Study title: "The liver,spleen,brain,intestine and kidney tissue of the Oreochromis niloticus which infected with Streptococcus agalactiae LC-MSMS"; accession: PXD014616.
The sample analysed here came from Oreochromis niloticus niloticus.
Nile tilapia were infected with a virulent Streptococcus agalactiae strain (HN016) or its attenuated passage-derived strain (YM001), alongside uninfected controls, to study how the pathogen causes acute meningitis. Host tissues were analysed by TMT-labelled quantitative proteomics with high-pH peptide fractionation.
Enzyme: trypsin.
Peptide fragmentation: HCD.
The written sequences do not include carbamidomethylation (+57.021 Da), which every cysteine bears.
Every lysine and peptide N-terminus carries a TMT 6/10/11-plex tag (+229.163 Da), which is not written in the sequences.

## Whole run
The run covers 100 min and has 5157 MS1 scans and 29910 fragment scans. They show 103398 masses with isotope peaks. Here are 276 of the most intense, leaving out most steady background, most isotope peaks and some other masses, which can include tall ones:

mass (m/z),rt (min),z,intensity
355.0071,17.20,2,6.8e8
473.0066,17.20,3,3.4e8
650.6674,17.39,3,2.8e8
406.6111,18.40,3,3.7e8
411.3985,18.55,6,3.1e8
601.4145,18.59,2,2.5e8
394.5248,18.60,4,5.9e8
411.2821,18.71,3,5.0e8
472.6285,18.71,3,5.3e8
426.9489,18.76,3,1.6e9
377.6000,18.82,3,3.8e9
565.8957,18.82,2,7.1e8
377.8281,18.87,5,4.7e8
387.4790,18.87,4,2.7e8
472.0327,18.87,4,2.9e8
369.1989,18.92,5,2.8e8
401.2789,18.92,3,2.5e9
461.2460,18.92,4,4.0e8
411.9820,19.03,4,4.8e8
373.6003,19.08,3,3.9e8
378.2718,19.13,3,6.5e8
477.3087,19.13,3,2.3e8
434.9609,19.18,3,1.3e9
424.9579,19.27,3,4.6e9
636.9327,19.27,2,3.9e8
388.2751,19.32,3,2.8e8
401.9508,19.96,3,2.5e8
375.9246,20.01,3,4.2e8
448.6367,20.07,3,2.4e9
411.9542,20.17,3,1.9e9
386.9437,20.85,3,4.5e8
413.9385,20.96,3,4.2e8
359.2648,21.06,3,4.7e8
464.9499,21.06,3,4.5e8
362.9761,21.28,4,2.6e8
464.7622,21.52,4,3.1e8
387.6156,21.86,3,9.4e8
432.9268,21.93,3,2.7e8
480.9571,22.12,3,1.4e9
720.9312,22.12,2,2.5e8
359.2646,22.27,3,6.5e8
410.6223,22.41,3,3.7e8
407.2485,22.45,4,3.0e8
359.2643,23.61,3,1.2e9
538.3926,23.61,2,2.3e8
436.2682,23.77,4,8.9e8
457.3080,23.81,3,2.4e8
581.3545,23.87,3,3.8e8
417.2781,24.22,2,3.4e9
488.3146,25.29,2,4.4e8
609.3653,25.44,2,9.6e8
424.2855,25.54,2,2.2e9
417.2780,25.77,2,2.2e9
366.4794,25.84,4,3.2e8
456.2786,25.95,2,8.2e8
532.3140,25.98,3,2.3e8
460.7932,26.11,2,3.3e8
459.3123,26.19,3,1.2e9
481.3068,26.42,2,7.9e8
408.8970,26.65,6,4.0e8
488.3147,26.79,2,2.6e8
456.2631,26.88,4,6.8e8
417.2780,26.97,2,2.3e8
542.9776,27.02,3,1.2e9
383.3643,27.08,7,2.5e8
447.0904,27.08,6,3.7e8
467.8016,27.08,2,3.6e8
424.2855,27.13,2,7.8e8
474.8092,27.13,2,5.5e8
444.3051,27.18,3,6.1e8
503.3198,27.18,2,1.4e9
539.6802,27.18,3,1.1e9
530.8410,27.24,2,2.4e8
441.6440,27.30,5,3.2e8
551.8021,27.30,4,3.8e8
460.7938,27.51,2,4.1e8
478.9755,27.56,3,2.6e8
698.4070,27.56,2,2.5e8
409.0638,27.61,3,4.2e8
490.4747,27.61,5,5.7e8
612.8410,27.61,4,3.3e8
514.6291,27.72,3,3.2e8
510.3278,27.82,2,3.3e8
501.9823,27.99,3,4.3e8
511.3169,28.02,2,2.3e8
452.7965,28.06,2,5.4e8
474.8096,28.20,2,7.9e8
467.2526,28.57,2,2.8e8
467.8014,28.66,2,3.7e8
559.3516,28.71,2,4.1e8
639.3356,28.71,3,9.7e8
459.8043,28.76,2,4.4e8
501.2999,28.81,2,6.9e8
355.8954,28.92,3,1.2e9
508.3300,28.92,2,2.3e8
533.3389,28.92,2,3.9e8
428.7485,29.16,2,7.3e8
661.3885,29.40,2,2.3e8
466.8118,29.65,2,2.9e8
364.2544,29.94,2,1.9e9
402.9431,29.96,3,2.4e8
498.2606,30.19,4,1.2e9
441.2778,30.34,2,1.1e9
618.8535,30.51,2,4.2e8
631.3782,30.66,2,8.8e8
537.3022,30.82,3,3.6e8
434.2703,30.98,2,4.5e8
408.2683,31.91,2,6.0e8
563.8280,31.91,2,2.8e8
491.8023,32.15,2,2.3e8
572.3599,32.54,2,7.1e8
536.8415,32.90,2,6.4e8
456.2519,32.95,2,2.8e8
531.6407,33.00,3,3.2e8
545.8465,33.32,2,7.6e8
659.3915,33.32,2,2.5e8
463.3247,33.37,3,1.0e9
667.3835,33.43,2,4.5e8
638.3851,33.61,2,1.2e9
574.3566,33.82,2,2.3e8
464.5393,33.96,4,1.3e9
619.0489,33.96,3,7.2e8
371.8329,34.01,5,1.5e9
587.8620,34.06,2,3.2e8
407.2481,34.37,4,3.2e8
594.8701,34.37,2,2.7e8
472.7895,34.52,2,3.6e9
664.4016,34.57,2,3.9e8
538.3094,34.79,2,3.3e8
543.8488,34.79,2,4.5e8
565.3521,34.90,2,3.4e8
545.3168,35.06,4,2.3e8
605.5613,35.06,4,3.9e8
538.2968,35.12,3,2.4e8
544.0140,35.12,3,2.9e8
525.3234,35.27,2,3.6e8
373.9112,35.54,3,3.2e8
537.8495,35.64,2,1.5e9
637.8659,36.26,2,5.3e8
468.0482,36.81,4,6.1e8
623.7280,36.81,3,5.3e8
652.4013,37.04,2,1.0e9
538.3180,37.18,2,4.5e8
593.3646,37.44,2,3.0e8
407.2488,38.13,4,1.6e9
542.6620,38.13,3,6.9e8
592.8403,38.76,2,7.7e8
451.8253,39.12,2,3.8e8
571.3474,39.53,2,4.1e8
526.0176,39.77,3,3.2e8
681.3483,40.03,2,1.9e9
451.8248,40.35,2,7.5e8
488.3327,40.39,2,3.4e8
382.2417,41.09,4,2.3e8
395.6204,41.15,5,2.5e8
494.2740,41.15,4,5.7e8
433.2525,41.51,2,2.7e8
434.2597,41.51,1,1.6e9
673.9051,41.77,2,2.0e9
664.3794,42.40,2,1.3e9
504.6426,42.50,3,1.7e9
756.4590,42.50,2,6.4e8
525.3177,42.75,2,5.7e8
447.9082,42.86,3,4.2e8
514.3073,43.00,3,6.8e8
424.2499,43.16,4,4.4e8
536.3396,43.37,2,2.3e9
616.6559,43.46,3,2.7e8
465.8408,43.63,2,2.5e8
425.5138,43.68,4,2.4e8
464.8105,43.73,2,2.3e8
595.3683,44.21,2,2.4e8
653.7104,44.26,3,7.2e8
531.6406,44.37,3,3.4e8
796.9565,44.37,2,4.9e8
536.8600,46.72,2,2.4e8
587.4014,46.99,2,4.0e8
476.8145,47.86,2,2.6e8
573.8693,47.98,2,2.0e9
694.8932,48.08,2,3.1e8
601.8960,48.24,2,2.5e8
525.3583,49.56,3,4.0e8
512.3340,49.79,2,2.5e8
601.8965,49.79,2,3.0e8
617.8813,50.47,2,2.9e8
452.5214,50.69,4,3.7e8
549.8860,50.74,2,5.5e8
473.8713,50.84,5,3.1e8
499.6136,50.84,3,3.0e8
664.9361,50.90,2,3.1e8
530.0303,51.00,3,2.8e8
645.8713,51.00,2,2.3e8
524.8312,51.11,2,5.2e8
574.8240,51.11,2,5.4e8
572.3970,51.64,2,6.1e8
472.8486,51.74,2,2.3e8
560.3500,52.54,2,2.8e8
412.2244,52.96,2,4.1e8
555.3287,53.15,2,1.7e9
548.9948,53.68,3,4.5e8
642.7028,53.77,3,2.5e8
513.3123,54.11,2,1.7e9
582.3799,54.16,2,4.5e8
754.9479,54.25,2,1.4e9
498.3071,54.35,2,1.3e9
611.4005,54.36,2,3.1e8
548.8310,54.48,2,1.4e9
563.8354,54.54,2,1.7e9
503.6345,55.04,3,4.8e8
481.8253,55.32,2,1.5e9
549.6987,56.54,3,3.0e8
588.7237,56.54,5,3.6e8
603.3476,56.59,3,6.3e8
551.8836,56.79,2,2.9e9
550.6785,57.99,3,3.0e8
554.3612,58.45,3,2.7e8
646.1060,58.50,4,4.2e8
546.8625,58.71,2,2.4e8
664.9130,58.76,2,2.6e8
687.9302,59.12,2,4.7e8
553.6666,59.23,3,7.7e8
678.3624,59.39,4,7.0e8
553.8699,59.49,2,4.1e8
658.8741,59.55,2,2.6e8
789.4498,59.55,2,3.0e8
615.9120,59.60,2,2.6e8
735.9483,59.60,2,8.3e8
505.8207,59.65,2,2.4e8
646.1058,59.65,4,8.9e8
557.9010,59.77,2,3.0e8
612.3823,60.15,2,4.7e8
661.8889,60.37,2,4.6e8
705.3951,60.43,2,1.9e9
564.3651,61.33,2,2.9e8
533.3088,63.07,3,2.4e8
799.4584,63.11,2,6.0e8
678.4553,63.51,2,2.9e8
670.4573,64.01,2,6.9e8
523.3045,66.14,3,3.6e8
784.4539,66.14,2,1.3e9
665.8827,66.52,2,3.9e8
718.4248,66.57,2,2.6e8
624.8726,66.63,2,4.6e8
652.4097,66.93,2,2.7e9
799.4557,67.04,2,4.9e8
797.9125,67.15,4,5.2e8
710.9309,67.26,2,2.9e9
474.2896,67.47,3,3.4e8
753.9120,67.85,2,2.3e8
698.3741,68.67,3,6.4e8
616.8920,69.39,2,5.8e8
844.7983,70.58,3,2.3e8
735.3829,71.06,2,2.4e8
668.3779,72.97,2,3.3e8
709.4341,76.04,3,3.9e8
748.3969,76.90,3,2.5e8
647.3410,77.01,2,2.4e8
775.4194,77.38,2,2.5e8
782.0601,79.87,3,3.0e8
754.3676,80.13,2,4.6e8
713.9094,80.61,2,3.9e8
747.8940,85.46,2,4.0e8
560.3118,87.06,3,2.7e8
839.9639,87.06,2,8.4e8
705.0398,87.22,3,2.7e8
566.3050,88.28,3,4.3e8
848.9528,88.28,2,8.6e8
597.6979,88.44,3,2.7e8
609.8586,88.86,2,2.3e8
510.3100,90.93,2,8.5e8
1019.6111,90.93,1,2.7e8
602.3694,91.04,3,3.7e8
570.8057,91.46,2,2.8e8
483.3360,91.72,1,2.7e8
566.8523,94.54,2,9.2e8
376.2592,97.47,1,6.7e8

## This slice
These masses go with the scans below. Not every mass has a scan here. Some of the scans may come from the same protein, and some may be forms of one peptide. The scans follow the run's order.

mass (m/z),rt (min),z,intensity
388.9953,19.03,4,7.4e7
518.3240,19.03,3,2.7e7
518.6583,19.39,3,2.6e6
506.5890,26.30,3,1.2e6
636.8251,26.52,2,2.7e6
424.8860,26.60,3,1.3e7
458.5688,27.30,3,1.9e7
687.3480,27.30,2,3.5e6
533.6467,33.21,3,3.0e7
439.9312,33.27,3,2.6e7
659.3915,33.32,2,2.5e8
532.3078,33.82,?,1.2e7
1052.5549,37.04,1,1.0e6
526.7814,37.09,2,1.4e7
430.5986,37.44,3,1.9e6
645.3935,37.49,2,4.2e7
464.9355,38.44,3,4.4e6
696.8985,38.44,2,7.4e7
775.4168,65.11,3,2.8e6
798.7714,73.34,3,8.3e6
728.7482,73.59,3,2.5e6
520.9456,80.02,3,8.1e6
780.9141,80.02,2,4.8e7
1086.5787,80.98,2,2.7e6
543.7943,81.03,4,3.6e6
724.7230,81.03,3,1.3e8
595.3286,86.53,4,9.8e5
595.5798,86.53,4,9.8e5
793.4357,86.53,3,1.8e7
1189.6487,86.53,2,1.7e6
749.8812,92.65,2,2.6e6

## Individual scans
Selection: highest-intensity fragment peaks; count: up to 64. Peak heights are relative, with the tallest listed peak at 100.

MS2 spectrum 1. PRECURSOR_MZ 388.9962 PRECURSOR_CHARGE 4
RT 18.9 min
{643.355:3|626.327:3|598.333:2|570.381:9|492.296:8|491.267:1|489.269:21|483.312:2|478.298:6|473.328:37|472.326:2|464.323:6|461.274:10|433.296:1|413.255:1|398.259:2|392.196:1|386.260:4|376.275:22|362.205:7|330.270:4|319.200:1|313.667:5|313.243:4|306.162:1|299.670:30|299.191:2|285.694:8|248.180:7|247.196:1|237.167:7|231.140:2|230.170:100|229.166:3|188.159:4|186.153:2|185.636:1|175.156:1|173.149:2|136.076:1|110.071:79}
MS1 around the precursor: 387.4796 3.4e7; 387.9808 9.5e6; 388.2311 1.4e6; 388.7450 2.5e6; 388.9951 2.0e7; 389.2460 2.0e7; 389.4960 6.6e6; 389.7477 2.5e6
Fragment matches: {"H immonium": 110.071, "tag ion": 230.170, "y2++": 237.167, "y3++": 285.694, "b3++": 313.667, "a1": 362.205, "y1": 376.275, "a2": 461.274, "y4++": 464.323, "y2": 473.328, "b2": 489.269, "b4++": 492.296, "y3": 570.381, "a3": 598.333, "b3": 626.327}
Possible identities:
- CVHKPPK 99%
Protein: Actinin alpha 4 (ACTN4, A0A669F440)

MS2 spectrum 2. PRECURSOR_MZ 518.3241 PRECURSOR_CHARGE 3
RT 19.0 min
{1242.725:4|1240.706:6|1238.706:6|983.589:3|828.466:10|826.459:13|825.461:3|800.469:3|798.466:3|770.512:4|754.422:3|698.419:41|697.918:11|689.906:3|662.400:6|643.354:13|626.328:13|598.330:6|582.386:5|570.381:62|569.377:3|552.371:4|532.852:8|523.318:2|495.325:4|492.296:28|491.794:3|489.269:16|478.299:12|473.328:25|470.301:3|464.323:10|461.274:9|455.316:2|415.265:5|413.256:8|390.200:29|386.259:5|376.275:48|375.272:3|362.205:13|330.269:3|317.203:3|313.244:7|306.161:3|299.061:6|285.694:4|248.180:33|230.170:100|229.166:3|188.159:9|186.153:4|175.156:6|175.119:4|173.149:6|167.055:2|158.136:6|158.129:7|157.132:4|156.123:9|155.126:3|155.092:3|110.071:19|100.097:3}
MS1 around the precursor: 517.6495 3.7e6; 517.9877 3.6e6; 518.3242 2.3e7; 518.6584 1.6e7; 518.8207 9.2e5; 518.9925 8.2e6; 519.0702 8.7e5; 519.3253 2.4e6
The same neutral mass as scan 1, at another charge and at about the same time. Shared peaks include that scan's b2, b3, b4++, y1, y2, y3, y3++ and y4++.
Fragment matches: {"H immonium": 110.071, "tag ion": 230.170, "y3++": 285.694, "a1": 362.205, "y1": 376.275, "b1": 390.200, "y2-H2O": 455.316, "a2": 461.274, "y4++": 464.323, "y2": 473.328, "b2": 489.269, "b4++": 492.296, "HK internal": 495.325, "y5++": 532.852, "y3-H2O": 552.371, "y3": 570.381, "y6++": 582.386, "a3": 598.330, "b3": 626.328, "b4": 983.589}
Possible identities:
- CVHKPPK 99%
Protein: Actinin alpha 4 (ACTN4, A0A669F440)

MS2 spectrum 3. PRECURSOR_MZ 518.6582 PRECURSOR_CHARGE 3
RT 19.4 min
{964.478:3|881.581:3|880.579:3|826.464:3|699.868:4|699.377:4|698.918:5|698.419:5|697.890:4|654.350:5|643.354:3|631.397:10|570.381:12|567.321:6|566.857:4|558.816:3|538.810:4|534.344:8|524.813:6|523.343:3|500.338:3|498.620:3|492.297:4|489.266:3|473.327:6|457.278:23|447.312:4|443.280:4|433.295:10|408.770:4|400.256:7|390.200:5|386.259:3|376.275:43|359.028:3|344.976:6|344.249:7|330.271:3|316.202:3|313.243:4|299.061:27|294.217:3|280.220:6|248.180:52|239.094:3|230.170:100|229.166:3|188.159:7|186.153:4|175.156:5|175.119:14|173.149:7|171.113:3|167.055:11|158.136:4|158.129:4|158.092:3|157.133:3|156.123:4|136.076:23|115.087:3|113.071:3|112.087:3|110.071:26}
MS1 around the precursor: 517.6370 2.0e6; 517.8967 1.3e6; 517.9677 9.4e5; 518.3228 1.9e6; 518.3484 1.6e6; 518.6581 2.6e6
Fragment matches: {"H immonium": 110.071, "tag ion": 230.170, "y1": 376.275, "b1": 390.200, "y2": 473.327, "b2": 489.266, "b4++": 492.297, "y3": 570.381}
Possible identities:
- CVHKPPK picked at isotope +1 98%
Protein: Actinin alpha 4 (ACTN4, A0A669F440)

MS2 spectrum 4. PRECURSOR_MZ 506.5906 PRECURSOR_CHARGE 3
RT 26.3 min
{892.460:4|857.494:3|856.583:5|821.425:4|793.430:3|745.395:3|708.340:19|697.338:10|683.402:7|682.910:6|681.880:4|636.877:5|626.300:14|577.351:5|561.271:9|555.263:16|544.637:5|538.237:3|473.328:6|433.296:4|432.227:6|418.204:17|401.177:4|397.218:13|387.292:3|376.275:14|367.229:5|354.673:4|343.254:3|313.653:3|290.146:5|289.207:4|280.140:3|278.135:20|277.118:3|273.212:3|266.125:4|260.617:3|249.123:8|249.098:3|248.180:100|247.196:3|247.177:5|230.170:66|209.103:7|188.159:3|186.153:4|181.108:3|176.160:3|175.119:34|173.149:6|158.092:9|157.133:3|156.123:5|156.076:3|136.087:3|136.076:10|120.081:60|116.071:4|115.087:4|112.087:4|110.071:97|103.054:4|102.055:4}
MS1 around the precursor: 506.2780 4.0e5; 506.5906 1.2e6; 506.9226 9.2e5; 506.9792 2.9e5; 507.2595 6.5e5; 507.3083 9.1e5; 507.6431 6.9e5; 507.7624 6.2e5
Fragment matches: {"E immonium": 102.055, "H immonium": 110.071, "R-NH3 immonium": 112.087, "F immonium": 120.081, "y1-NH3": 158.092, "y1": 175.119, "AH-CO internal": 181.108, "AH internal": 209.103, "tag ion": 230.170, "HQ internal": 266.125, "y4++": 278.135, "AAH internal": 280.140, "y2": 290.146, "y5++": 313.653, "y3-NH3": 401.177, "y3": 418.204, "y4-NH3": 538.237, "y4": 555.263, "y5": 626.300, "y6": 697.338, "b4": 708.340, "a5": 793.430, "b5": 821.425, "b6": 892.460}
Possible identities:
- FESDLAAHQDR 99%
Protein: Actinin alpha 4 (ACTN4, A0A669F440)

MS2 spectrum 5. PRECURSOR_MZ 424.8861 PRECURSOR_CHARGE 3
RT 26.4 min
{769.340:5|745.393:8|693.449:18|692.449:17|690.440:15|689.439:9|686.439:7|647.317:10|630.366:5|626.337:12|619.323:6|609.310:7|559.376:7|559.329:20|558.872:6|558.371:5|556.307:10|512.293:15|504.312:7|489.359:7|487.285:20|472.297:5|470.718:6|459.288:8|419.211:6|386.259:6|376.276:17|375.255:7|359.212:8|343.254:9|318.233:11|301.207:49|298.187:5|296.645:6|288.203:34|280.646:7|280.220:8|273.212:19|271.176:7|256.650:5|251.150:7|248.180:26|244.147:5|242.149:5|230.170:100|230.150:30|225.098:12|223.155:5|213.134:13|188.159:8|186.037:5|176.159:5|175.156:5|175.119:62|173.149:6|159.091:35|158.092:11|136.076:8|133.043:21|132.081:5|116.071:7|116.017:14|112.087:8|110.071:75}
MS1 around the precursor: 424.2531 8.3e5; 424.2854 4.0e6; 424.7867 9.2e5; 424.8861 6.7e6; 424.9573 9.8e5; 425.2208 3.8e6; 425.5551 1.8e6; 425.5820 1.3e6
Fragment matches: {"H immonium": 110.071, "R-NH3 immonium": 112.087, "C(cam) immonium": 133.043, "y1-NH3": 158.092, "W immonium": 159.091, "y1": 175.119, "y3++": 213.134, "HL-CO internal": 223.155, "SH internal": 225.098, "tag ion": 230.170, "HL internal": 251.150, "y4++": 256.650, "y2-NH3": 271.176, "a1": 273.212, "y2": 288.203, "b1": 301.207, "precursor-NH3+++": 419.211, "a2": 459.288, "b2": 487.285, "y4": 512.293, "y5-NH3": 609.310, "a3": 619.323, "y5": 626.337, "b3": 647.317, "y6-NH3": 769.340}
Possible identities:
- AWCNSHLR 99%
Protein: Actinin alpha 4 (ACTN4, A0A669F440)

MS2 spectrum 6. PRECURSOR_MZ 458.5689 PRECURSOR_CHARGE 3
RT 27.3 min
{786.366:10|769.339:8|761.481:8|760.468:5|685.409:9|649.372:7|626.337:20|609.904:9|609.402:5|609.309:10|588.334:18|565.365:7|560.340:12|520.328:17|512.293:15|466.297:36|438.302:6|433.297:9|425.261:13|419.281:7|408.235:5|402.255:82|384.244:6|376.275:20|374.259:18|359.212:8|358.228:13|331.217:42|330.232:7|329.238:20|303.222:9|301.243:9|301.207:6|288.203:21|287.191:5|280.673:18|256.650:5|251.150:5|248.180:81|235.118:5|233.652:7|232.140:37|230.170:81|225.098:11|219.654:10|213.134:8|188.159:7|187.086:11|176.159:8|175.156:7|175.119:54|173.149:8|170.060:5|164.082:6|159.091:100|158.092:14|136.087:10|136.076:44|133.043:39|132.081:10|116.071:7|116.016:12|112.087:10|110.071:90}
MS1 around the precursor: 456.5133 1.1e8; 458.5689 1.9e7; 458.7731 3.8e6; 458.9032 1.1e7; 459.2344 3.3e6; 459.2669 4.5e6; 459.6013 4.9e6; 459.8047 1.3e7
Compared with scan 5, the neutral mass is about 101.05 Da heavier. Shared peaks include scan 5's y1, y2, y3++, y4, y4++ and y5. Shifted by that mass: that scan's b1 to 402.255 (b2 here), b2 to 588.334 (b3 here).
Fragment matches: {"H immonium": 110.071, "R-NH3 immonium": 112.087, "C(cam) immonium": 133.043, "y1-NH3": 158.092, "W immonium": 159.091, "y1": 175.119, "y3++": 213.134, "SH internal": 225.098, "tag ion": 230.170, "HL internal": 251.150, "y4++": 256.650, "y2": 288.203, "a1": 303.222, "b1": 331.217, "a2": 374.259, "b2-H2O": 384.244, "b2": 402.255, "y3-NH3": 408.235, "y3": 425.261, "y4": 512.293, "a3": 560.340, "b3": 588.334, "y5-NH3": 609.309, "y5": 626.337, "y6-NH3": 769.339, "y6": 786.366}
Possible identities:
- TAWCNSHLR 99%
Protein: Actinin alpha 4 (ACTN4, A0A669F440)

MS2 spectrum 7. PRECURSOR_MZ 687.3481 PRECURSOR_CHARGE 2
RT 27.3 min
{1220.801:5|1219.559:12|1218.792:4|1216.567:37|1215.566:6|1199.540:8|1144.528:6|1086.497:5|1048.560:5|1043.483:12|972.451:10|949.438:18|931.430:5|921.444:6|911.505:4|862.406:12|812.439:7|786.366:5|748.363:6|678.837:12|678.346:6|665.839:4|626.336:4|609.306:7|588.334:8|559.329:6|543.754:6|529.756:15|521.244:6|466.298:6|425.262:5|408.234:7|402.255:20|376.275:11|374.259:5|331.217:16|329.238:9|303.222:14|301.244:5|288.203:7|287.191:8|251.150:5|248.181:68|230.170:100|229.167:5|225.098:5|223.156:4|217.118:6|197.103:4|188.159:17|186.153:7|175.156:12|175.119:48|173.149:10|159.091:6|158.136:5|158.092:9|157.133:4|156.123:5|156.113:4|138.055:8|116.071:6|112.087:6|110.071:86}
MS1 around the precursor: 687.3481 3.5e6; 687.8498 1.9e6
The same neutral mass as scan 6, at another charge and at about the same time. The peaks in common include that scan's b1, b2, b3, y1, y2, y3, y5 and y6.
Fragment matches: {"H immonium": 110.071, "R-NH3 immonium": 112.087, "y1-NH3": 158.092, "W immonium": 159.091, "y1": 175.119, "SH-CO internal": 197.103, "HL-CO internal": 223.156, "SH internal": 225.098, "tag ion": 230.170, "HL internal": 251.150, "y2": 288.203, "a1": 303.222, "b1": 331.217, "a2": 374.259, "b2": 402.255, "y3-NH3": 408.234, "y3": 425.262, "b7++": 543.754, "b3": 588.334, "y5-NH3": 609.306, "y5": 626.336, "precursor-H2O++": 678.346, "precursor-NH3++": 678.837, "b4": 748.363, "y6": 786.366, "b5": 862.406, "a6": 921.444, "b6-H2O": 931.430, "b6": 949.438, "y7": 972.451, "y8": 1043.483, "b7": 1086.497}
Possible identities:
- TAWCNSHLR 99%
Protein: Actinin alpha 4 (ACTN4, A0A669F440)

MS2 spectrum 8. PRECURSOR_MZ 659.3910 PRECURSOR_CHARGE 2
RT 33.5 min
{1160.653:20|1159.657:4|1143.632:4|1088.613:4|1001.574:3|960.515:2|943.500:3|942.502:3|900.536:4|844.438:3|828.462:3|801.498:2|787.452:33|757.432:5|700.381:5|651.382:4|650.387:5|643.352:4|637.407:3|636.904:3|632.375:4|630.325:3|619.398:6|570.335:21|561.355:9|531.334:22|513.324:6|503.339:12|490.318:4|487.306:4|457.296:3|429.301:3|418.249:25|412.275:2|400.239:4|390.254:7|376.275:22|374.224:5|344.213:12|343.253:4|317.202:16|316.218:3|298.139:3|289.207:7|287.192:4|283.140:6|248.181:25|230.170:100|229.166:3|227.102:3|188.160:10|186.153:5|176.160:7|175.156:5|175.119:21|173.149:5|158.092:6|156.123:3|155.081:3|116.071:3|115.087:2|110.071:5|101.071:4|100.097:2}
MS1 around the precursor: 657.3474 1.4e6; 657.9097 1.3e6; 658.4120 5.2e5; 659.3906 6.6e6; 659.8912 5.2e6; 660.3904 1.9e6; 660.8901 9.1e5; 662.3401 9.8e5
Fragment matches: {"tag ion": 230.170, "a1": 289.207, "PEA internal": 298.139, "b1": 317.202, "y1": 376.275, "a2": 390.254, "b2-H2O": 400.239, "b2": 418.249, "y2": 490.318, "a3": 503.339, "b3-H2O": 513.324, "b3": 531.334, "y3": 561.355, "precursor-H2O++": 650.387, "b5": 757.432, "y5": 787.452, "b6": 828.462, "y6": 900.536, "b7": 942.502, "b7 M+1": 943.500, "y7": 1001.574}
Possible identities:
- STLPEANK 99%
Protein: Actinin alpha 4 (ACTN4, A0A669F440)

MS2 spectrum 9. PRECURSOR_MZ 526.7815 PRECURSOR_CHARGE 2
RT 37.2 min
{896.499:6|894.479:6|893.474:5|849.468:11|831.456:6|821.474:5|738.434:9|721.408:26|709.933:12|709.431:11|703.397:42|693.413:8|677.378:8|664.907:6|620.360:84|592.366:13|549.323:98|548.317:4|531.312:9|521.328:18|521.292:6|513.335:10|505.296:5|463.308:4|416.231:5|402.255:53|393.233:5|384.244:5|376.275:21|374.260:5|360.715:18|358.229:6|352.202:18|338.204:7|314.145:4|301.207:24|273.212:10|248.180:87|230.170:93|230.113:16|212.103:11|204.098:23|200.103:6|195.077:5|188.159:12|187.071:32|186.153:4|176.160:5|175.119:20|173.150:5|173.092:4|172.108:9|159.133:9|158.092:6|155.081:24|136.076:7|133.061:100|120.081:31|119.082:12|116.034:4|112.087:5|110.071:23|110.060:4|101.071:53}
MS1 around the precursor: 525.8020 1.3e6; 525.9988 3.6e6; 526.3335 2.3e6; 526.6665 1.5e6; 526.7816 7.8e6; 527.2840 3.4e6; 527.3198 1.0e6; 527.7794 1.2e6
Fragment matches: {"Q immonium": 101.071, "y1-NH3": 116.034, "F immonium": 120.081, "y1": 133.061, "AT-H2O internal": 155.081, "QA-CO internal": 172.108, "AT internal": 173.092, "y2-NH3": 187.071, "QA internal": 200.103, "y2": 204.098, "TQ-H2O internal": 212.103, "TQ internal": 230.113, "tag ion": 230.170, "a1": 273.212, "b1": 301.207, "y3-H2O": 314.145, "a2": 374.260, "b2-H2O": 384.244, "b2": 402.255, "a3": 521.328, "b3-H2O": 531.312, "b3": 549.323, "a4": 592.366, "b4": 620.360, "a5": 693.413, "b5-H2O": 703.397, "b5": 721.408, "a6": 821.474, "b6-H2O": 831.456, "b6": 849.468}
Possible identities:
- ATFATQAN 99%
Protein: Actinin alpha 4 (ACTN4, A0A669F440)

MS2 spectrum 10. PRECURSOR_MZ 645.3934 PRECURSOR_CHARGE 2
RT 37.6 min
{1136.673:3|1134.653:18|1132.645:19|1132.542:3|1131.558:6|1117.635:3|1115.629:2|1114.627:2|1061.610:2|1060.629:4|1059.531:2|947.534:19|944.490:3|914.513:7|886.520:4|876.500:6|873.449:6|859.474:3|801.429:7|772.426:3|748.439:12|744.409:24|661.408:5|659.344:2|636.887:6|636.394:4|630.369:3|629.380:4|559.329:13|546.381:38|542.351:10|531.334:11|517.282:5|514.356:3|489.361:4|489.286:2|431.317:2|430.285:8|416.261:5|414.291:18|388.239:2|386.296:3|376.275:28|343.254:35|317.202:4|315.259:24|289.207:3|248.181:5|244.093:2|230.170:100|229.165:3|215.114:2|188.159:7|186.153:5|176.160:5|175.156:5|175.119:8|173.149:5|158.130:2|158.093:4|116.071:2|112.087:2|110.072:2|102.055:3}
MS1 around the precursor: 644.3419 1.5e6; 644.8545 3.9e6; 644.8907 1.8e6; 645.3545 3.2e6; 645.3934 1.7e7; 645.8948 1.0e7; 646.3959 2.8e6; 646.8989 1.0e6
Fragment matches: {"tag ion": 230.170, "a1": 315.259, "b1": 343.254, "y1": 376.275, "a2": 386.296, "b2": 414.291, "y2": 489.361, "a3": 514.356, "b3": 542.351, "y3": 546.381, "b4": 629.380, "precursor-H2O++": 636.394, "precursor-NH3++": 636.887, "y4": 661.408, "b5": 744.409, "y5": 748.439, "b6": 801.429, "y6-NH3": 859.474, "y6": 876.500, "a7": 886.520, "b7": 914.513, "y7": 947.534}
Possible identities:
- IAQSN(+0.98)GIK 99%
Protein: Actinin alpha 4 (ACTN4, A0A669F440)

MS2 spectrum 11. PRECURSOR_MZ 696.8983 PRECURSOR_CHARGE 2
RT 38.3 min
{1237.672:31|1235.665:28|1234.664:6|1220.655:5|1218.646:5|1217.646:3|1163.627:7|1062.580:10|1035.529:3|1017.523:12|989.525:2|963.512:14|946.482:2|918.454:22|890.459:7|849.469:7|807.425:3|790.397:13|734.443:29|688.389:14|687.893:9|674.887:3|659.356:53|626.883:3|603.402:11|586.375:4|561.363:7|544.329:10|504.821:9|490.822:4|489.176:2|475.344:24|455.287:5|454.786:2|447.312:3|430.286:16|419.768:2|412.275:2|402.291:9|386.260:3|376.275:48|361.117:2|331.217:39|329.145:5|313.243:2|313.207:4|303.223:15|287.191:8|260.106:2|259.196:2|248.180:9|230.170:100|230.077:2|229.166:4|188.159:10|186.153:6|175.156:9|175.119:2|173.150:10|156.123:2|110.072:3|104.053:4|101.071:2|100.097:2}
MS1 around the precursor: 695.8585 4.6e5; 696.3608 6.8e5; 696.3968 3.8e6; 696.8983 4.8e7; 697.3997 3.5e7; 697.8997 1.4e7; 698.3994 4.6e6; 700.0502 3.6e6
Fragment matches: {"Q immonium": 101.071, "M immonium": 104.053, "ND internal": 230.077, "tag ion": 230.170, "MQ internal": 260.106, "a1": 303.223, "VND internal": 329.145, "b1": 331.217, "NDM internal": 361.117, "y1": 376.275, "a2": 402.291, "b2-H2O": 412.275, "b2": 430.286, "y2": 475.344, "NDMQ internal": 489.176, "b3": 544.329, "y3-NH3": 586.375, "y3": 603.402, "b4": 659.356, "precursor-H2O++": 687.893, "precursor-NH3++": 688.389, "y4": 734.443, "b5": 790.397, "y5": 849.469, "a6": 890.459, "b6": 918.454, "y6-NH3": 946.482, "y6": 963.512, "a7": 989.525, "b7": 1017.523, "y7": 1062.580}
Possible identities:
- TVNDMQVK 99%
Protein: Actinin alpha 4 (ACTN4, A0A669F440)

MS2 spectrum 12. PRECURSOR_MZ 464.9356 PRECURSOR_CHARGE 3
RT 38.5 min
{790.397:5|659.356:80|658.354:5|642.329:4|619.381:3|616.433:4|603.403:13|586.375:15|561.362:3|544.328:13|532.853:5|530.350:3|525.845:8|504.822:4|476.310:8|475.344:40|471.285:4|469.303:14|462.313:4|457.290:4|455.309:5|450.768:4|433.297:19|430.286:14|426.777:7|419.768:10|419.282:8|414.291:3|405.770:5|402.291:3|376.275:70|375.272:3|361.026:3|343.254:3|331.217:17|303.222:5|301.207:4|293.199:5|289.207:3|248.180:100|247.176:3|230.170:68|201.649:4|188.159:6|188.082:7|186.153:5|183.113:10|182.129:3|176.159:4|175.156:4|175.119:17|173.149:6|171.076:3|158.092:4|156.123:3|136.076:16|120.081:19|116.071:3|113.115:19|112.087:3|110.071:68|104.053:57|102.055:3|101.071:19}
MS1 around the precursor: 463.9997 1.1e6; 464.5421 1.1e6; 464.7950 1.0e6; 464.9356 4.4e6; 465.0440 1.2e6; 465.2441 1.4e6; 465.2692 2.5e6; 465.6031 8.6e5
Same neutral mass as scan 11, in a different charge state and at about the same time. The peaks in common include that scan's b1, b2, b3, b4, b5, y1, y2 and y3.
Fragment matches: {"Q immonium": 101.071, "M immonium": 104.053, "tag ion": 230.170, "a1": 303.222, "b1": 331.217, "y1": 376.275, "a2": 402.291, "b2": 430.286, "y2": 475.344, "b3": 544.328, "y3-NH3": 586.375, "y3": 603.403, "b4-NH3": 642.329, "b4": 659.356, "b5": 790.397}
Possible identities:
- TVNDMQVK 99%
Protein: Actinin alpha 4 (ACTN4, A0A669F440)

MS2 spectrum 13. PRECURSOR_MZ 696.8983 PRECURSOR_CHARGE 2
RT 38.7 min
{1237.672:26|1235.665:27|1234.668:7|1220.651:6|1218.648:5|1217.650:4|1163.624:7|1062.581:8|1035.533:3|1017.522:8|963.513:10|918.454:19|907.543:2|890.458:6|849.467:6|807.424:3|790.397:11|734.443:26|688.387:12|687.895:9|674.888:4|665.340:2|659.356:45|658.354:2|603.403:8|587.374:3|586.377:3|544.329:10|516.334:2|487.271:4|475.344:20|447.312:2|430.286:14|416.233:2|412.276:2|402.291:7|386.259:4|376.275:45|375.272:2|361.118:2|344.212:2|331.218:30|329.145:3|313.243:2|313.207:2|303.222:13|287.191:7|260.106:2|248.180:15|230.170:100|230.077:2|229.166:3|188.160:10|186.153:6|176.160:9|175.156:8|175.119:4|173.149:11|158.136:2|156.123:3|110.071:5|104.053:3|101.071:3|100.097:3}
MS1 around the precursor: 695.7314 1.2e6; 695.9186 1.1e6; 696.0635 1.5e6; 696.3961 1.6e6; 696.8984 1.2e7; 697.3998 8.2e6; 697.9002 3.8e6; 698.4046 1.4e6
Same precursor as scan 11 and at about the same time. Shared peaks include that scan's b7, y1, y2, y3, y4, y5, y6 and y7.
Fragment matches: {"Q immonium": 101.071, "M immonium": 104.053, "ND internal": 230.077, "tag ion": 230.170, "MQ internal": 260.106, "a1": 303.222, "VND internal": 329.145, "b1": 331.218, "NDM internal": 361.118, "y1": 376.275, "a2": 402.291, "b2-H2O": 412.276, "y5-H2O++": 416.233, "b2": 430.286, "y2": 475.344, "a3": 516.334, "b3": 544.329, "y3-NH3": 586.377, "y3": 603.403, "b4": 659.356, "precursor-H2O++": 687.895, "precursor-NH3++": 688.387, "y4": 734.443, "b5": 790.397, "y5": 849.467, "a6": 890.458, "b6": 918.454, "y6": 963.513, "b7": 1017.522, "y7": 1062.581}
Possible identities:
- TVNDMQVK 99%
Protein: Actinin alpha 4 (ACTN4, A0A669F440)

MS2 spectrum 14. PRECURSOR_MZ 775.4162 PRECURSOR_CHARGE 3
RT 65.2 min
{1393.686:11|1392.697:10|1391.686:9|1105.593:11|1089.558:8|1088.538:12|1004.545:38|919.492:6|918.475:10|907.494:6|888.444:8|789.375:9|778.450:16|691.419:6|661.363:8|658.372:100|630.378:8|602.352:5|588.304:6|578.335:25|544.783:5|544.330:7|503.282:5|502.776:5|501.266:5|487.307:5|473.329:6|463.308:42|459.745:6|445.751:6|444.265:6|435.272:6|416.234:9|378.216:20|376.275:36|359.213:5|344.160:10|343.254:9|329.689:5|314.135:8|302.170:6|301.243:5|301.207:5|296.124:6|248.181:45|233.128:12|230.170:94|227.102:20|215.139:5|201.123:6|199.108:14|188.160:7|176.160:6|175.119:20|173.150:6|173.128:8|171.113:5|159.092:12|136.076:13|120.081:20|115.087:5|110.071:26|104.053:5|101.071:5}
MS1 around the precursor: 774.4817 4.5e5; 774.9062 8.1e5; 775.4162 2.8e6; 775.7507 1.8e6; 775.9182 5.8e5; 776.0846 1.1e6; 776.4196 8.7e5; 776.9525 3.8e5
Fragment matches: {"Y immonium": 136.076, "TP-CO internal": 171.113, "SI-CO internal": 173.128, "TP internal": 199.108, "SI internal": 201.123, "IT internal": 215.139, "PE internal": 227.102, "tag ion": 230.170, "PES-H2O internal": 296.124, "TSI internal": 302.170, "PES internal": 314.135, "b1": 343.254, "y1": 376.275, "y2": 463.308, "b3": 487.307, "y7++": 502.776, "y7++ M+1": 503.282, "b4": 544.330, "y8-NH3++": 544.783, "y3": 578.335, "a5": 630.378, "b5": 658.372, "y4": 691.419, "y5": 778.450, "y6": 907.494, "y7": 1004.545, "y8": 1105.593}
Possible identities:
- LSGGNPYTSITPESIN(+0.98)SK 99%
Protein: Actinin alpha 4 (ACTN4, A0A669F440)

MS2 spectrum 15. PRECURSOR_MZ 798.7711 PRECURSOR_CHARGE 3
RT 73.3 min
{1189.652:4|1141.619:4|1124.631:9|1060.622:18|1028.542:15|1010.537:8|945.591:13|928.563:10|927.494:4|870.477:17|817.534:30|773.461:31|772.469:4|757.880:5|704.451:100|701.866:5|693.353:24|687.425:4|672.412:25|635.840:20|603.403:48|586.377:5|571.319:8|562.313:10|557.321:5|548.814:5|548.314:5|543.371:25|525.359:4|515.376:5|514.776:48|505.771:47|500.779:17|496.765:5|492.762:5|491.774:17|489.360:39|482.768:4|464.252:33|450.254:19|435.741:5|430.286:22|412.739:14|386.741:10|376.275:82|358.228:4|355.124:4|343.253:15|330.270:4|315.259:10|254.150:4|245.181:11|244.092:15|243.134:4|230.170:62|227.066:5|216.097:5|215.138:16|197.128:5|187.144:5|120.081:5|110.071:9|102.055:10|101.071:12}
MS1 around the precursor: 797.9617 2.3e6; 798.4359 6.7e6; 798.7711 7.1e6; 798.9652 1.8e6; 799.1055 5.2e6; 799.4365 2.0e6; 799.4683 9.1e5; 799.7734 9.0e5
Fragment matches: {"Q immonium": 101.071, "E immonium": 102.055, "TL-CO internal": 187.144, "TL-H2O internal": 197.128, "TL internal": 215.138, "TN internal": 216.097, "tag ion": 230.170, "IE internal": 243.134, "DQ internal": 244.092, "y2++": 245.181, "a1": 315.259, "b1": 343.253, "y1": 376.275, "b2": 430.286, "y2": 489.360, "a3": 515.376, "b3-H2O": 525.359, "b3": 543.371, "y3-NH3": 586.377, "y3": 603.403, "b4": 672.412, "y4-NH3": 687.425, "y4": 704.451, "y5": 817.534, "y6-NH3": 928.563, "y6": 945.591, "y7": 1060.622, "y8": 1189.652}
Possible identities:
- ISIEM(+15.99)NGTLEDQLTNLK picked at isotope +1 85%
- ISIEM(+15.99)N(+0.98)GTLEDQLTNLK 15%
Protein: Actinin alpha 4 (ACTN4, A0A669F440)

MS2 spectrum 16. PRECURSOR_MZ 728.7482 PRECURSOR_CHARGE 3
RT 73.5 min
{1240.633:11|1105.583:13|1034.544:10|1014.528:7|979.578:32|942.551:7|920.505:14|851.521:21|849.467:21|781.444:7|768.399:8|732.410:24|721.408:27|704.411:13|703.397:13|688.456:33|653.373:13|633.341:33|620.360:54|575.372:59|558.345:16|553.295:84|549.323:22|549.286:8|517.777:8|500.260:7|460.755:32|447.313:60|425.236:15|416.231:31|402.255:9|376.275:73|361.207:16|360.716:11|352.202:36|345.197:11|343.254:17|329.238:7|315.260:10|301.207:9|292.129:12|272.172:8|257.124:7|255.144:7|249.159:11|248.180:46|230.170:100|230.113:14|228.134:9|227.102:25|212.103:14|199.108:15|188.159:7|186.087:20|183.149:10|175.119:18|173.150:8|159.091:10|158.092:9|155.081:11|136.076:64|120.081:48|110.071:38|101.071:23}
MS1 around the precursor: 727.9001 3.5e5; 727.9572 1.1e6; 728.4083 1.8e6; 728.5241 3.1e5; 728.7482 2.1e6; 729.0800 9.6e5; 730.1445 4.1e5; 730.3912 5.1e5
Fragment matches: {"Q immonium": 101.071, "F immonium": 120.081, "Y immonium": 136.076, "AN-CO internal": 158.092, "AN internal": 186.087, "TQ-H2O internal": 212.103, "AVG internal": 228.134, "TQ internal": 230.113, "tag ion": 230.170, "ANA internal": 257.124, "GAY internal": 292.129, "b1": 301.207, "y1": 376.275, "b2": 402.255, "y2": 447.313, "b3": 549.323, "y3-NH3": 558.345, "y3": 575.372, "b4": 620.360, "y4": 688.456, "b5-H2O": 703.397, "b5": 721.408, "b6": 849.467, "y5": 851.521, "b7": 920.505, "y7": 979.578, "b8": 1034.544, "b9": 1105.583}
Possible identities:
- ATFATQANAVGAYIQAK picked at isotope +1 99%
Protein: Actinin alpha 4 (ACTN4, A0A669F440)

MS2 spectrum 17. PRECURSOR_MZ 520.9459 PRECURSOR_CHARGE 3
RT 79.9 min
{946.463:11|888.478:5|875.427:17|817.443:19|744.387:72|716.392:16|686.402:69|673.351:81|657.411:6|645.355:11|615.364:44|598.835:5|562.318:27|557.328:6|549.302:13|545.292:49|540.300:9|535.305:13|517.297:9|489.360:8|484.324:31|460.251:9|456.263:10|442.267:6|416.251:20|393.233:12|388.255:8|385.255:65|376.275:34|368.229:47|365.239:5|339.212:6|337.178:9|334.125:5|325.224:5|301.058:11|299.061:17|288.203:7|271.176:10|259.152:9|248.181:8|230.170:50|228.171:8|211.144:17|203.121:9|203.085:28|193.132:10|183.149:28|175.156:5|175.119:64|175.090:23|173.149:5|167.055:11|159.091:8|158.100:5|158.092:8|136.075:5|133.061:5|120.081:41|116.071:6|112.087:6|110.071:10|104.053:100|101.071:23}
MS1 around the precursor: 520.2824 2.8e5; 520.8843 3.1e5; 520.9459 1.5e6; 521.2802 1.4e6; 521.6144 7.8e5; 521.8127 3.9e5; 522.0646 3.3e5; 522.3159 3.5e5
Fragment matches: {"Q immonium": 101.071, "M immonium": 104.053, "R-NH3 immonium": 112.087, "y1-NH3": 158.092, "W immonium": 159.091, "AM-CO internal": 175.090, "y1": 175.119, "PL-CO internal": 183.149, "y3++": 193.132, "AM internal": 203.085, "PL internal": 211.144, "tag ion": 230.170, "y2-NH3": 271.176, "y2": 288.203, "MAM internal": 334.125, "y3-NH3": 368.229, "y3": 385.255, "a1": 388.255, "b1": 416.251, "y4": 484.324, "a2": 517.297, "b2": 545.292, "y5": 615.364, "a3": 645.355, "b3": 673.351, "y6": 686.402, "a4": 716.392, "b4": 744.387, "y7": 817.443, "b5": 875.427, "y8": 888.478, "b6": 946.463}
Possible identities:
- WEQAMAMVPLR 99%
Protein: Actinin alpha 4 (ACTN4, A0A669F440)

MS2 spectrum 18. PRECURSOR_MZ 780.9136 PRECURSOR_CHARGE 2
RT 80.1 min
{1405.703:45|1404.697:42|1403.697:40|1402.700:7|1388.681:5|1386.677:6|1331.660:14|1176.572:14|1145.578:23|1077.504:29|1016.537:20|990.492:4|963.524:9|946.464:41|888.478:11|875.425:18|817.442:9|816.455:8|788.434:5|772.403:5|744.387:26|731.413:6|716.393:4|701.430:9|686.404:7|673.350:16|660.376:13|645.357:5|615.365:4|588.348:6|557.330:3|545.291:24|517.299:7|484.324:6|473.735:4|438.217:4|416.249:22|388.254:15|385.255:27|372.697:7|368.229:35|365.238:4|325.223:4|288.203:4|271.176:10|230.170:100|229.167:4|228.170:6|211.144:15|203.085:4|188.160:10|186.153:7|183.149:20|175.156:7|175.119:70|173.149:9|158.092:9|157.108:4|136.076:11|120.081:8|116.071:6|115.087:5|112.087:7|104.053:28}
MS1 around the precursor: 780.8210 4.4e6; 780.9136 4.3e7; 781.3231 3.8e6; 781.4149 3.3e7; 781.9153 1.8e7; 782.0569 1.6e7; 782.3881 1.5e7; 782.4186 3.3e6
Same neutral mass as scan 17, at another charge and at about the same time. Recurring here: that scan's y1, y2, y3, y4, y5, y6, y7 and y8.
Fragment matches: {"M immonium": 104.053, "R-NH3 immonium": 112.087, "y1-H2O": 157.108, "y1-NH3": 158.092, "y1": 175.119, "PL-CO internal": 183.149, "AM internal": 203.085, "PL internal": 211.144, "tag ion": 230.170, "y2-NH3": 271.176, "y2": 288.203, "y3-NH3": 368.229, "y3": 385.255, "a1": 388.254, "b1": 416.249, "y4": 484.324, "a2": 517.299, "b2": 545.291, "y5": 615.365, "a3": 645.357, "b3": 673.350, "y6": 686.404, "a4": 716.393, "b4": 744.387, "precursor-NH3++": 772.403, "y7": 817.442, "b5": 875.425, "y8": 888.478, "b6": 946.464, "y9": 1016.537, "b7": 1077.504, "y10": 1145.578, "b8": 1176.572}
Possible identities:
- WEQAMAMVPLR 99%
Protein: Actinin alpha 4 (ACTN4, A0A669F440)

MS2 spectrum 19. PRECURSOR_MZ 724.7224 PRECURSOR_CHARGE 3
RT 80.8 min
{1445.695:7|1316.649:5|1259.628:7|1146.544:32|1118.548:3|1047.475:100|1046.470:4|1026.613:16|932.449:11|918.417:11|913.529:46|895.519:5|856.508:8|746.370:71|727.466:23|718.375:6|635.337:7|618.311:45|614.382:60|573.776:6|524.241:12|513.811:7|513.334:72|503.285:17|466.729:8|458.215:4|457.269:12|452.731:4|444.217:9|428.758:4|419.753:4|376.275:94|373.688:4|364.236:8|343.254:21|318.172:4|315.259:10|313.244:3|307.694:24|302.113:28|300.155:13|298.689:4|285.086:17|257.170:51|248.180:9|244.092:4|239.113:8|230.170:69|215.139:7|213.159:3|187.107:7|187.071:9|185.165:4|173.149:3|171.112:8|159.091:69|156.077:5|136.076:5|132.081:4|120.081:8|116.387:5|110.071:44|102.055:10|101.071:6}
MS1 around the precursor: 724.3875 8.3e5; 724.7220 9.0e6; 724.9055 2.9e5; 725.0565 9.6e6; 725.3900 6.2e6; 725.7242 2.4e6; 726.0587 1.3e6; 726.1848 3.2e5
Fragment matches: {"Q immonium": 101.071, "E immonium": 102.055, "H immonium": 110.071, "W immonium": 159.091, "LG internal": 171.112, "VL-CO internal": 185.165, "GE internal": 187.071, "VL internal": 213.159, "LT internal": 215.139, "tag ion": 230.170, "TH internal": 239.113, "DQ internal": 244.092, "y2++": 257.170, "y3-H2O++": 298.689, "LGE internal": 300.155, "WD internal": 302.113, "y3++": 307.694, "a1": 315.259, "b1": 343.254, "y4++": 364.236, "y1": 376.275, "y5-H2O++": 419.753, "y5++": 428.758, "y6++": 457.269, "b2": 503.285, "y2": 513.334, "y7++": 513.811, "y3": 614.382, "b3": 618.311, "a4": 718.375, "y4": 727.466, "b4": 746.370, "y5": 856.508, "y6-H2O": 895.519, "y6": 913.529, "b5": 932.449, "y7": 1026.613, "b6": 1047.475, "a7": 1118.548, "b7": 1146.544, "b8": 1259.628, "b9": 1316.649, "b10": 1445.695}
Possible identities:
- ICDQWDVLGELTHK 99%
Protein: Actinin alpha 4 (ACTN4, A0A669F440)

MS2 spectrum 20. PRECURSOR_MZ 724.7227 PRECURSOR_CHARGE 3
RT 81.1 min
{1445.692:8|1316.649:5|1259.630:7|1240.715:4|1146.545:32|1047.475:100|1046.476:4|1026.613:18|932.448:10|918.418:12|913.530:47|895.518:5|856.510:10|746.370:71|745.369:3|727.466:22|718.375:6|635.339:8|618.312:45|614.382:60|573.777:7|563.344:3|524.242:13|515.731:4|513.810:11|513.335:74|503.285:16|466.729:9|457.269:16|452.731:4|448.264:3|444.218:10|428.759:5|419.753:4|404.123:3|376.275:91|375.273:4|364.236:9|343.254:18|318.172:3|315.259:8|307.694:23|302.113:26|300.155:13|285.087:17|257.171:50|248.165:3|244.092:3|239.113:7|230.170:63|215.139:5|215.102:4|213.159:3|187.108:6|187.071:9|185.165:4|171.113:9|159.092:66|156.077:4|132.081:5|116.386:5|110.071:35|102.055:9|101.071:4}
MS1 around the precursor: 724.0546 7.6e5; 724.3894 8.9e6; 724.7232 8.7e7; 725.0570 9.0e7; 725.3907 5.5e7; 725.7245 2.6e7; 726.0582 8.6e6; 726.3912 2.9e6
Same precursor as scan 19 and at about the same time. Recurring here: that scan's y4, y4++, y5, y5++, y6, y6++, y7 and y7++.
Fragment matches: {"Q immonium": 101.071, "E immonium": 102.055, "H immonium": 110.071, "W immonium": 159.092, "LG internal": 171.113, "VL-CO internal": 185.165, "GE internal": 187.071, "DV-CO internal": 187.108, "VL internal": 213.159, "DV internal": 215.102, "LT internal": 215.139, "tag ion": 230.170, "TH internal": 239.113, "DQ internal": 244.092, "y2++": 257.171, "LGE internal": 300.155, "WD internal": 302.113, "y3++": 307.694, "a1": 315.259, "b1": 343.254, "y4++": 364.236, "y1": 376.275, "CDQ internal": 404.123, "y5-H2O++": 419.753, "y5++": 428.759, "y6-H2O++": 448.264, "y6++": 457.269, "b2": 503.285, "y2": 513.335, "y7++": 513.810, "y8++": 563.344, "y3": 614.382, "b3": 618.312, "a4": 718.375, "y4": 727.466, "b4": 746.370, "y5": 856.510, "y6-H2O": 895.518, "y6": 913.530, "b5": 932.448, "y7": 1026.613, "b6": 1047.475, "b7": 1146.545, "y9": 1240.715, "b8": 1259.630, "b9": 1316.649, "b10": 1445.692}
Possible identities:
- ICDQWDVLGELTHK 99%
Protein: Actinin alpha 4 (ACTN4, A0A669F440)

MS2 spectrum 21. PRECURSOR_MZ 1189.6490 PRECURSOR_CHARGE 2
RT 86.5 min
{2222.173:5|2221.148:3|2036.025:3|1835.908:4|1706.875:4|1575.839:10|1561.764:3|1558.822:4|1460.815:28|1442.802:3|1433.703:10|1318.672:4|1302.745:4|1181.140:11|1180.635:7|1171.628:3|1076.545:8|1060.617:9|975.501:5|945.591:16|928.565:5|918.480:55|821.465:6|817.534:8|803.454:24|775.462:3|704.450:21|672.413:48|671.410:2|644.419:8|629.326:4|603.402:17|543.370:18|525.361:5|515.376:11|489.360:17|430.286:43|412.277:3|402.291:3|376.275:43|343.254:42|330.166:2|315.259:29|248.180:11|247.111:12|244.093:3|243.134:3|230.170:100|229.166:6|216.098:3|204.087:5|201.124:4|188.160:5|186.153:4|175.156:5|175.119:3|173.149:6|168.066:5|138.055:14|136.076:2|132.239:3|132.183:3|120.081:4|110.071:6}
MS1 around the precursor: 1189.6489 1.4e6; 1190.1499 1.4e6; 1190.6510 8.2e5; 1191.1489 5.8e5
Fragment matches: {"SI internal": 201.124, "TN internal": 216.098, "tag ion": 230.170, "IE internal": 243.134, "DQ internal": 244.093, "a1": 315.259, "SIE internal": 330.166, "b1": 343.254, "y1": 376.275, "a2": 402.291, "b2-H2O": 412.277, "b2": 430.286, "y2": 489.360, "a3": 515.376, "b3-H2O": 525.361, "b3": 543.370, "y3": 603.402, "a4": 644.419, "b4": 672.413, "y4": 704.450, "a5": 775.462, "b5": 803.454, "y5": 817.534, "b6": 918.480, "y6-NH3": 928.565, "y6": 945.591, "b7": 975.501, "y7": 1060.617, "b8": 1076.545, "b9-H2O": 1171.628, "precursor-H2O++": 1180.635, "precursor-NH3++": 1181.140, "y9": 1302.745, "b10": 1318.672, "b11": 1433.703, "y11-H2O": 1442.802, "y11": 1460.815, "y12-NH3": 1558.822, "b12": 1561.764, "y12": 1575.839, "y13": 1706.875, "y14": 1835.908, "y16": 2036.025}
Possible identities:
- ISIEMN(+0.98)GTLEDQLTNLK 99%
Protein: Actinin alpha 4 (ACTN4, A0A669F440)

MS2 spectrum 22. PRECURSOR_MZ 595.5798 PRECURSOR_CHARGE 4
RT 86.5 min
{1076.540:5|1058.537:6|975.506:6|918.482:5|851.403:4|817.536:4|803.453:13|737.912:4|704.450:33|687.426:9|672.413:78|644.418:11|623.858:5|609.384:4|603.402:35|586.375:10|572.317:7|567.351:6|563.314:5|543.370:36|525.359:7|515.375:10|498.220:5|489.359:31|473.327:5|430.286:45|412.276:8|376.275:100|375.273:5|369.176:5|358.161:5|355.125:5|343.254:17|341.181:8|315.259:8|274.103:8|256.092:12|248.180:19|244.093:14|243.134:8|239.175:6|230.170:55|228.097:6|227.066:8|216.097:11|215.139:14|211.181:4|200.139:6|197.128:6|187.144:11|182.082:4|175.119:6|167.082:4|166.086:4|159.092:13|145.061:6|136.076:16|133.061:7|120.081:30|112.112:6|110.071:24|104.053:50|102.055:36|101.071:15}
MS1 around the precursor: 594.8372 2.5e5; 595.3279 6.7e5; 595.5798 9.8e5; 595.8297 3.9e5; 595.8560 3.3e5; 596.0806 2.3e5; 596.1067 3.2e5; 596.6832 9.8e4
Fragment matches: {"Q immonium": 101.071, "E immonium": 102.055, "M immonium": 104.053, "TL-CO internal": 187.144, "TL-H2O internal": 197.128, "TL internal": 215.139, "TN internal": 216.097, "tag ion": 230.170, "IE internal": 243.134, "DQ internal": 244.093, "N(+0.98)GT-H2O internal": 256.092, "N(+0.98)GT internal": 274.103, "a1": 315.259, "b1": 343.254, "LED internal": 358.161, "y1": 376.275, "b2-H2O": 412.276, "b2": 430.286, "y2": 489.359, "a3": 515.375, "b3-H2O": 525.359, "b3": 543.370, "y3-NH3": 586.375, "y3": 603.402, "a4": 644.418, "b4": 672.413, "y4-NH3": 687.426, "y4": 704.450, "b5": 803.453, "y5": 817.536, "b6": 918.482, "b7": 975.506, "b8-H2O": 1058.537, "b8": 1076.540}
Possible identities:
- ISIEMN(+0.98)GTLEDQLTNLK picked at isotope +1 90%
Protein: Actinin alpha 4 (ACTN4, A0A669F440)

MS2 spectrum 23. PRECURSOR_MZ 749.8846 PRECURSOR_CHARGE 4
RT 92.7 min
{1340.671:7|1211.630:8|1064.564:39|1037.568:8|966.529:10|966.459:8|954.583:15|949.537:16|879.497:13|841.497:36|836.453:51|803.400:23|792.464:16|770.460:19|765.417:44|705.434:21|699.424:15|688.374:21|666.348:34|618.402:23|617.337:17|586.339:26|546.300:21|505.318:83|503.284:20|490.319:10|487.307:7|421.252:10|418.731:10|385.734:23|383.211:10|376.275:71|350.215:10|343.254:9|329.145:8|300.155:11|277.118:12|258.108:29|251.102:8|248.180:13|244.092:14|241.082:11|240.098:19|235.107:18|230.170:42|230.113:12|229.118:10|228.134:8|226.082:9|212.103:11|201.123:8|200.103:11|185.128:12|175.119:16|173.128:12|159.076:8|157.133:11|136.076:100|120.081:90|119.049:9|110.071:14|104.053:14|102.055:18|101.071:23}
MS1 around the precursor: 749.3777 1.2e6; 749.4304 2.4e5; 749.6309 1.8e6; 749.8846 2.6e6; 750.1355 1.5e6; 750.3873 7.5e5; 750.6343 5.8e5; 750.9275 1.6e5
Fragment matches: {"Q immonium": 101.071, "E immonium": 102.055, "Y immonium": 136.076, "y1": 175.119, "AAS-H2O internal": 212.103, "AAS internal": 230.113, "tag ion": 230.170, "DAA internal": 258.108, "AQE internal": 329.145, "y5": 546.300, "b3": 586.339, "y6": 617.337, "y7": 688.374, "b4": 699.424, "b5": 770.460, "y8": 803.400, "b6": 841.497, "b7": 954.583, "y9": 966.459}
Possible identities:
- VEQIAAIAQELNELDYYDAASVNAR picked at isotope +1 80%
- VEQIAAIAQELN(+0.98)ELDYYDAASVNAR 10%
Protein: Actinin alpha 4 (ACTN4, A0A669F440)

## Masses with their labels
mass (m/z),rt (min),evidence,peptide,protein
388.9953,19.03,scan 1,CVHKPPK,ACTN4
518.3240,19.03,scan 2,CVHKPPK,ACTN4
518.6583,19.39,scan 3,CVHKPPK picked at isotope +1,ACTN4
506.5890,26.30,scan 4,FESDLAAHQDR,ACTN4
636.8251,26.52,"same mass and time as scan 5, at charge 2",AWCNSHLR,ACTN4
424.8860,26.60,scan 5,AWCNSHLR,ACTN4
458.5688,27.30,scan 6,TAWCNSHLR,ACTN4
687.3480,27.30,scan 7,TAWCNSHLR,ACTN4
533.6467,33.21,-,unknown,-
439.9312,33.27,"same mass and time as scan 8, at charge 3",STLPEANK,ACTN4
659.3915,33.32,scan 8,STLPEANK,ACTN4
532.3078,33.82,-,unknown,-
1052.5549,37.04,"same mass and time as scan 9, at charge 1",ATFATQAN,ACTN4
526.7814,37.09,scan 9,ATFATQAN,ACTN4
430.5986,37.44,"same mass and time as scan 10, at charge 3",IAQSN(+0.98)GIK,ACTN4
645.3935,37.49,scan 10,IAQSN(+0.98)GIK,ACTN4
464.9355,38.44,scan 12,TVNDMQVK,ACTN4
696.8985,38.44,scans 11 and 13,TVNDMQVK,ACTN4
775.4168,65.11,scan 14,LSGGNPYTSITPESIN(+0.98)SK,ACTN4
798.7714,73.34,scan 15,ISIEM(+15.99)NGTLEDQLTNLK picked at isotope +1,ACTN4
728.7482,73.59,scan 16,ATFATQANAVGAYIQAK picked at isotope +1,ACTN4
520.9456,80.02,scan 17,WEQAMAMVPLR,ACTN4
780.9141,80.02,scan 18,WEQAMAMVPLR,ACTN4
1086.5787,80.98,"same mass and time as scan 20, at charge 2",ICDQWDVLGELTHK,ACTN4
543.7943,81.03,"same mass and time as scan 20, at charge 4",ICDQWDVLGELTHK,ACTN4
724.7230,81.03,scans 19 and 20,ICDQWDVLGELTHK,ACTN4
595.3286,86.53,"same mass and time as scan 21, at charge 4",ISIEMN(+0.98)GTLEDQLTNLK,ACTN4
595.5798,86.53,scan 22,ISIEMN(+0.98)GTLEDQLTNLK picked at isotope +1,ACTN4
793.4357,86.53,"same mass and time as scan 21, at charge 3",ISIEMN(+0.98)GTLEDQLTNLK,ACTN4
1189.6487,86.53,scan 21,ISIEMN(+0.98)GTLEDQLTNLK,ACTN4
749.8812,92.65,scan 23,VEQIAAIAQELNELDYYDAASVNAR picked at isotope +1 (uncertain),ACTN4

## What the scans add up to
- Scans 1, 2, 3, 4, 5, 6, 7, 8, 9, 10, 11, 12, 13, 14, 15, 16, 17, 18, 19, 20, 21, 22 and 23: 14 peptides of Actinin alpha 4 (ACTN4, A0A669F440). These scans cover residues 45-53, 312-319, 328-334, 447-482, 486-499, 563-570, 585-621, 640-656 and 663-679 of its 932 residues.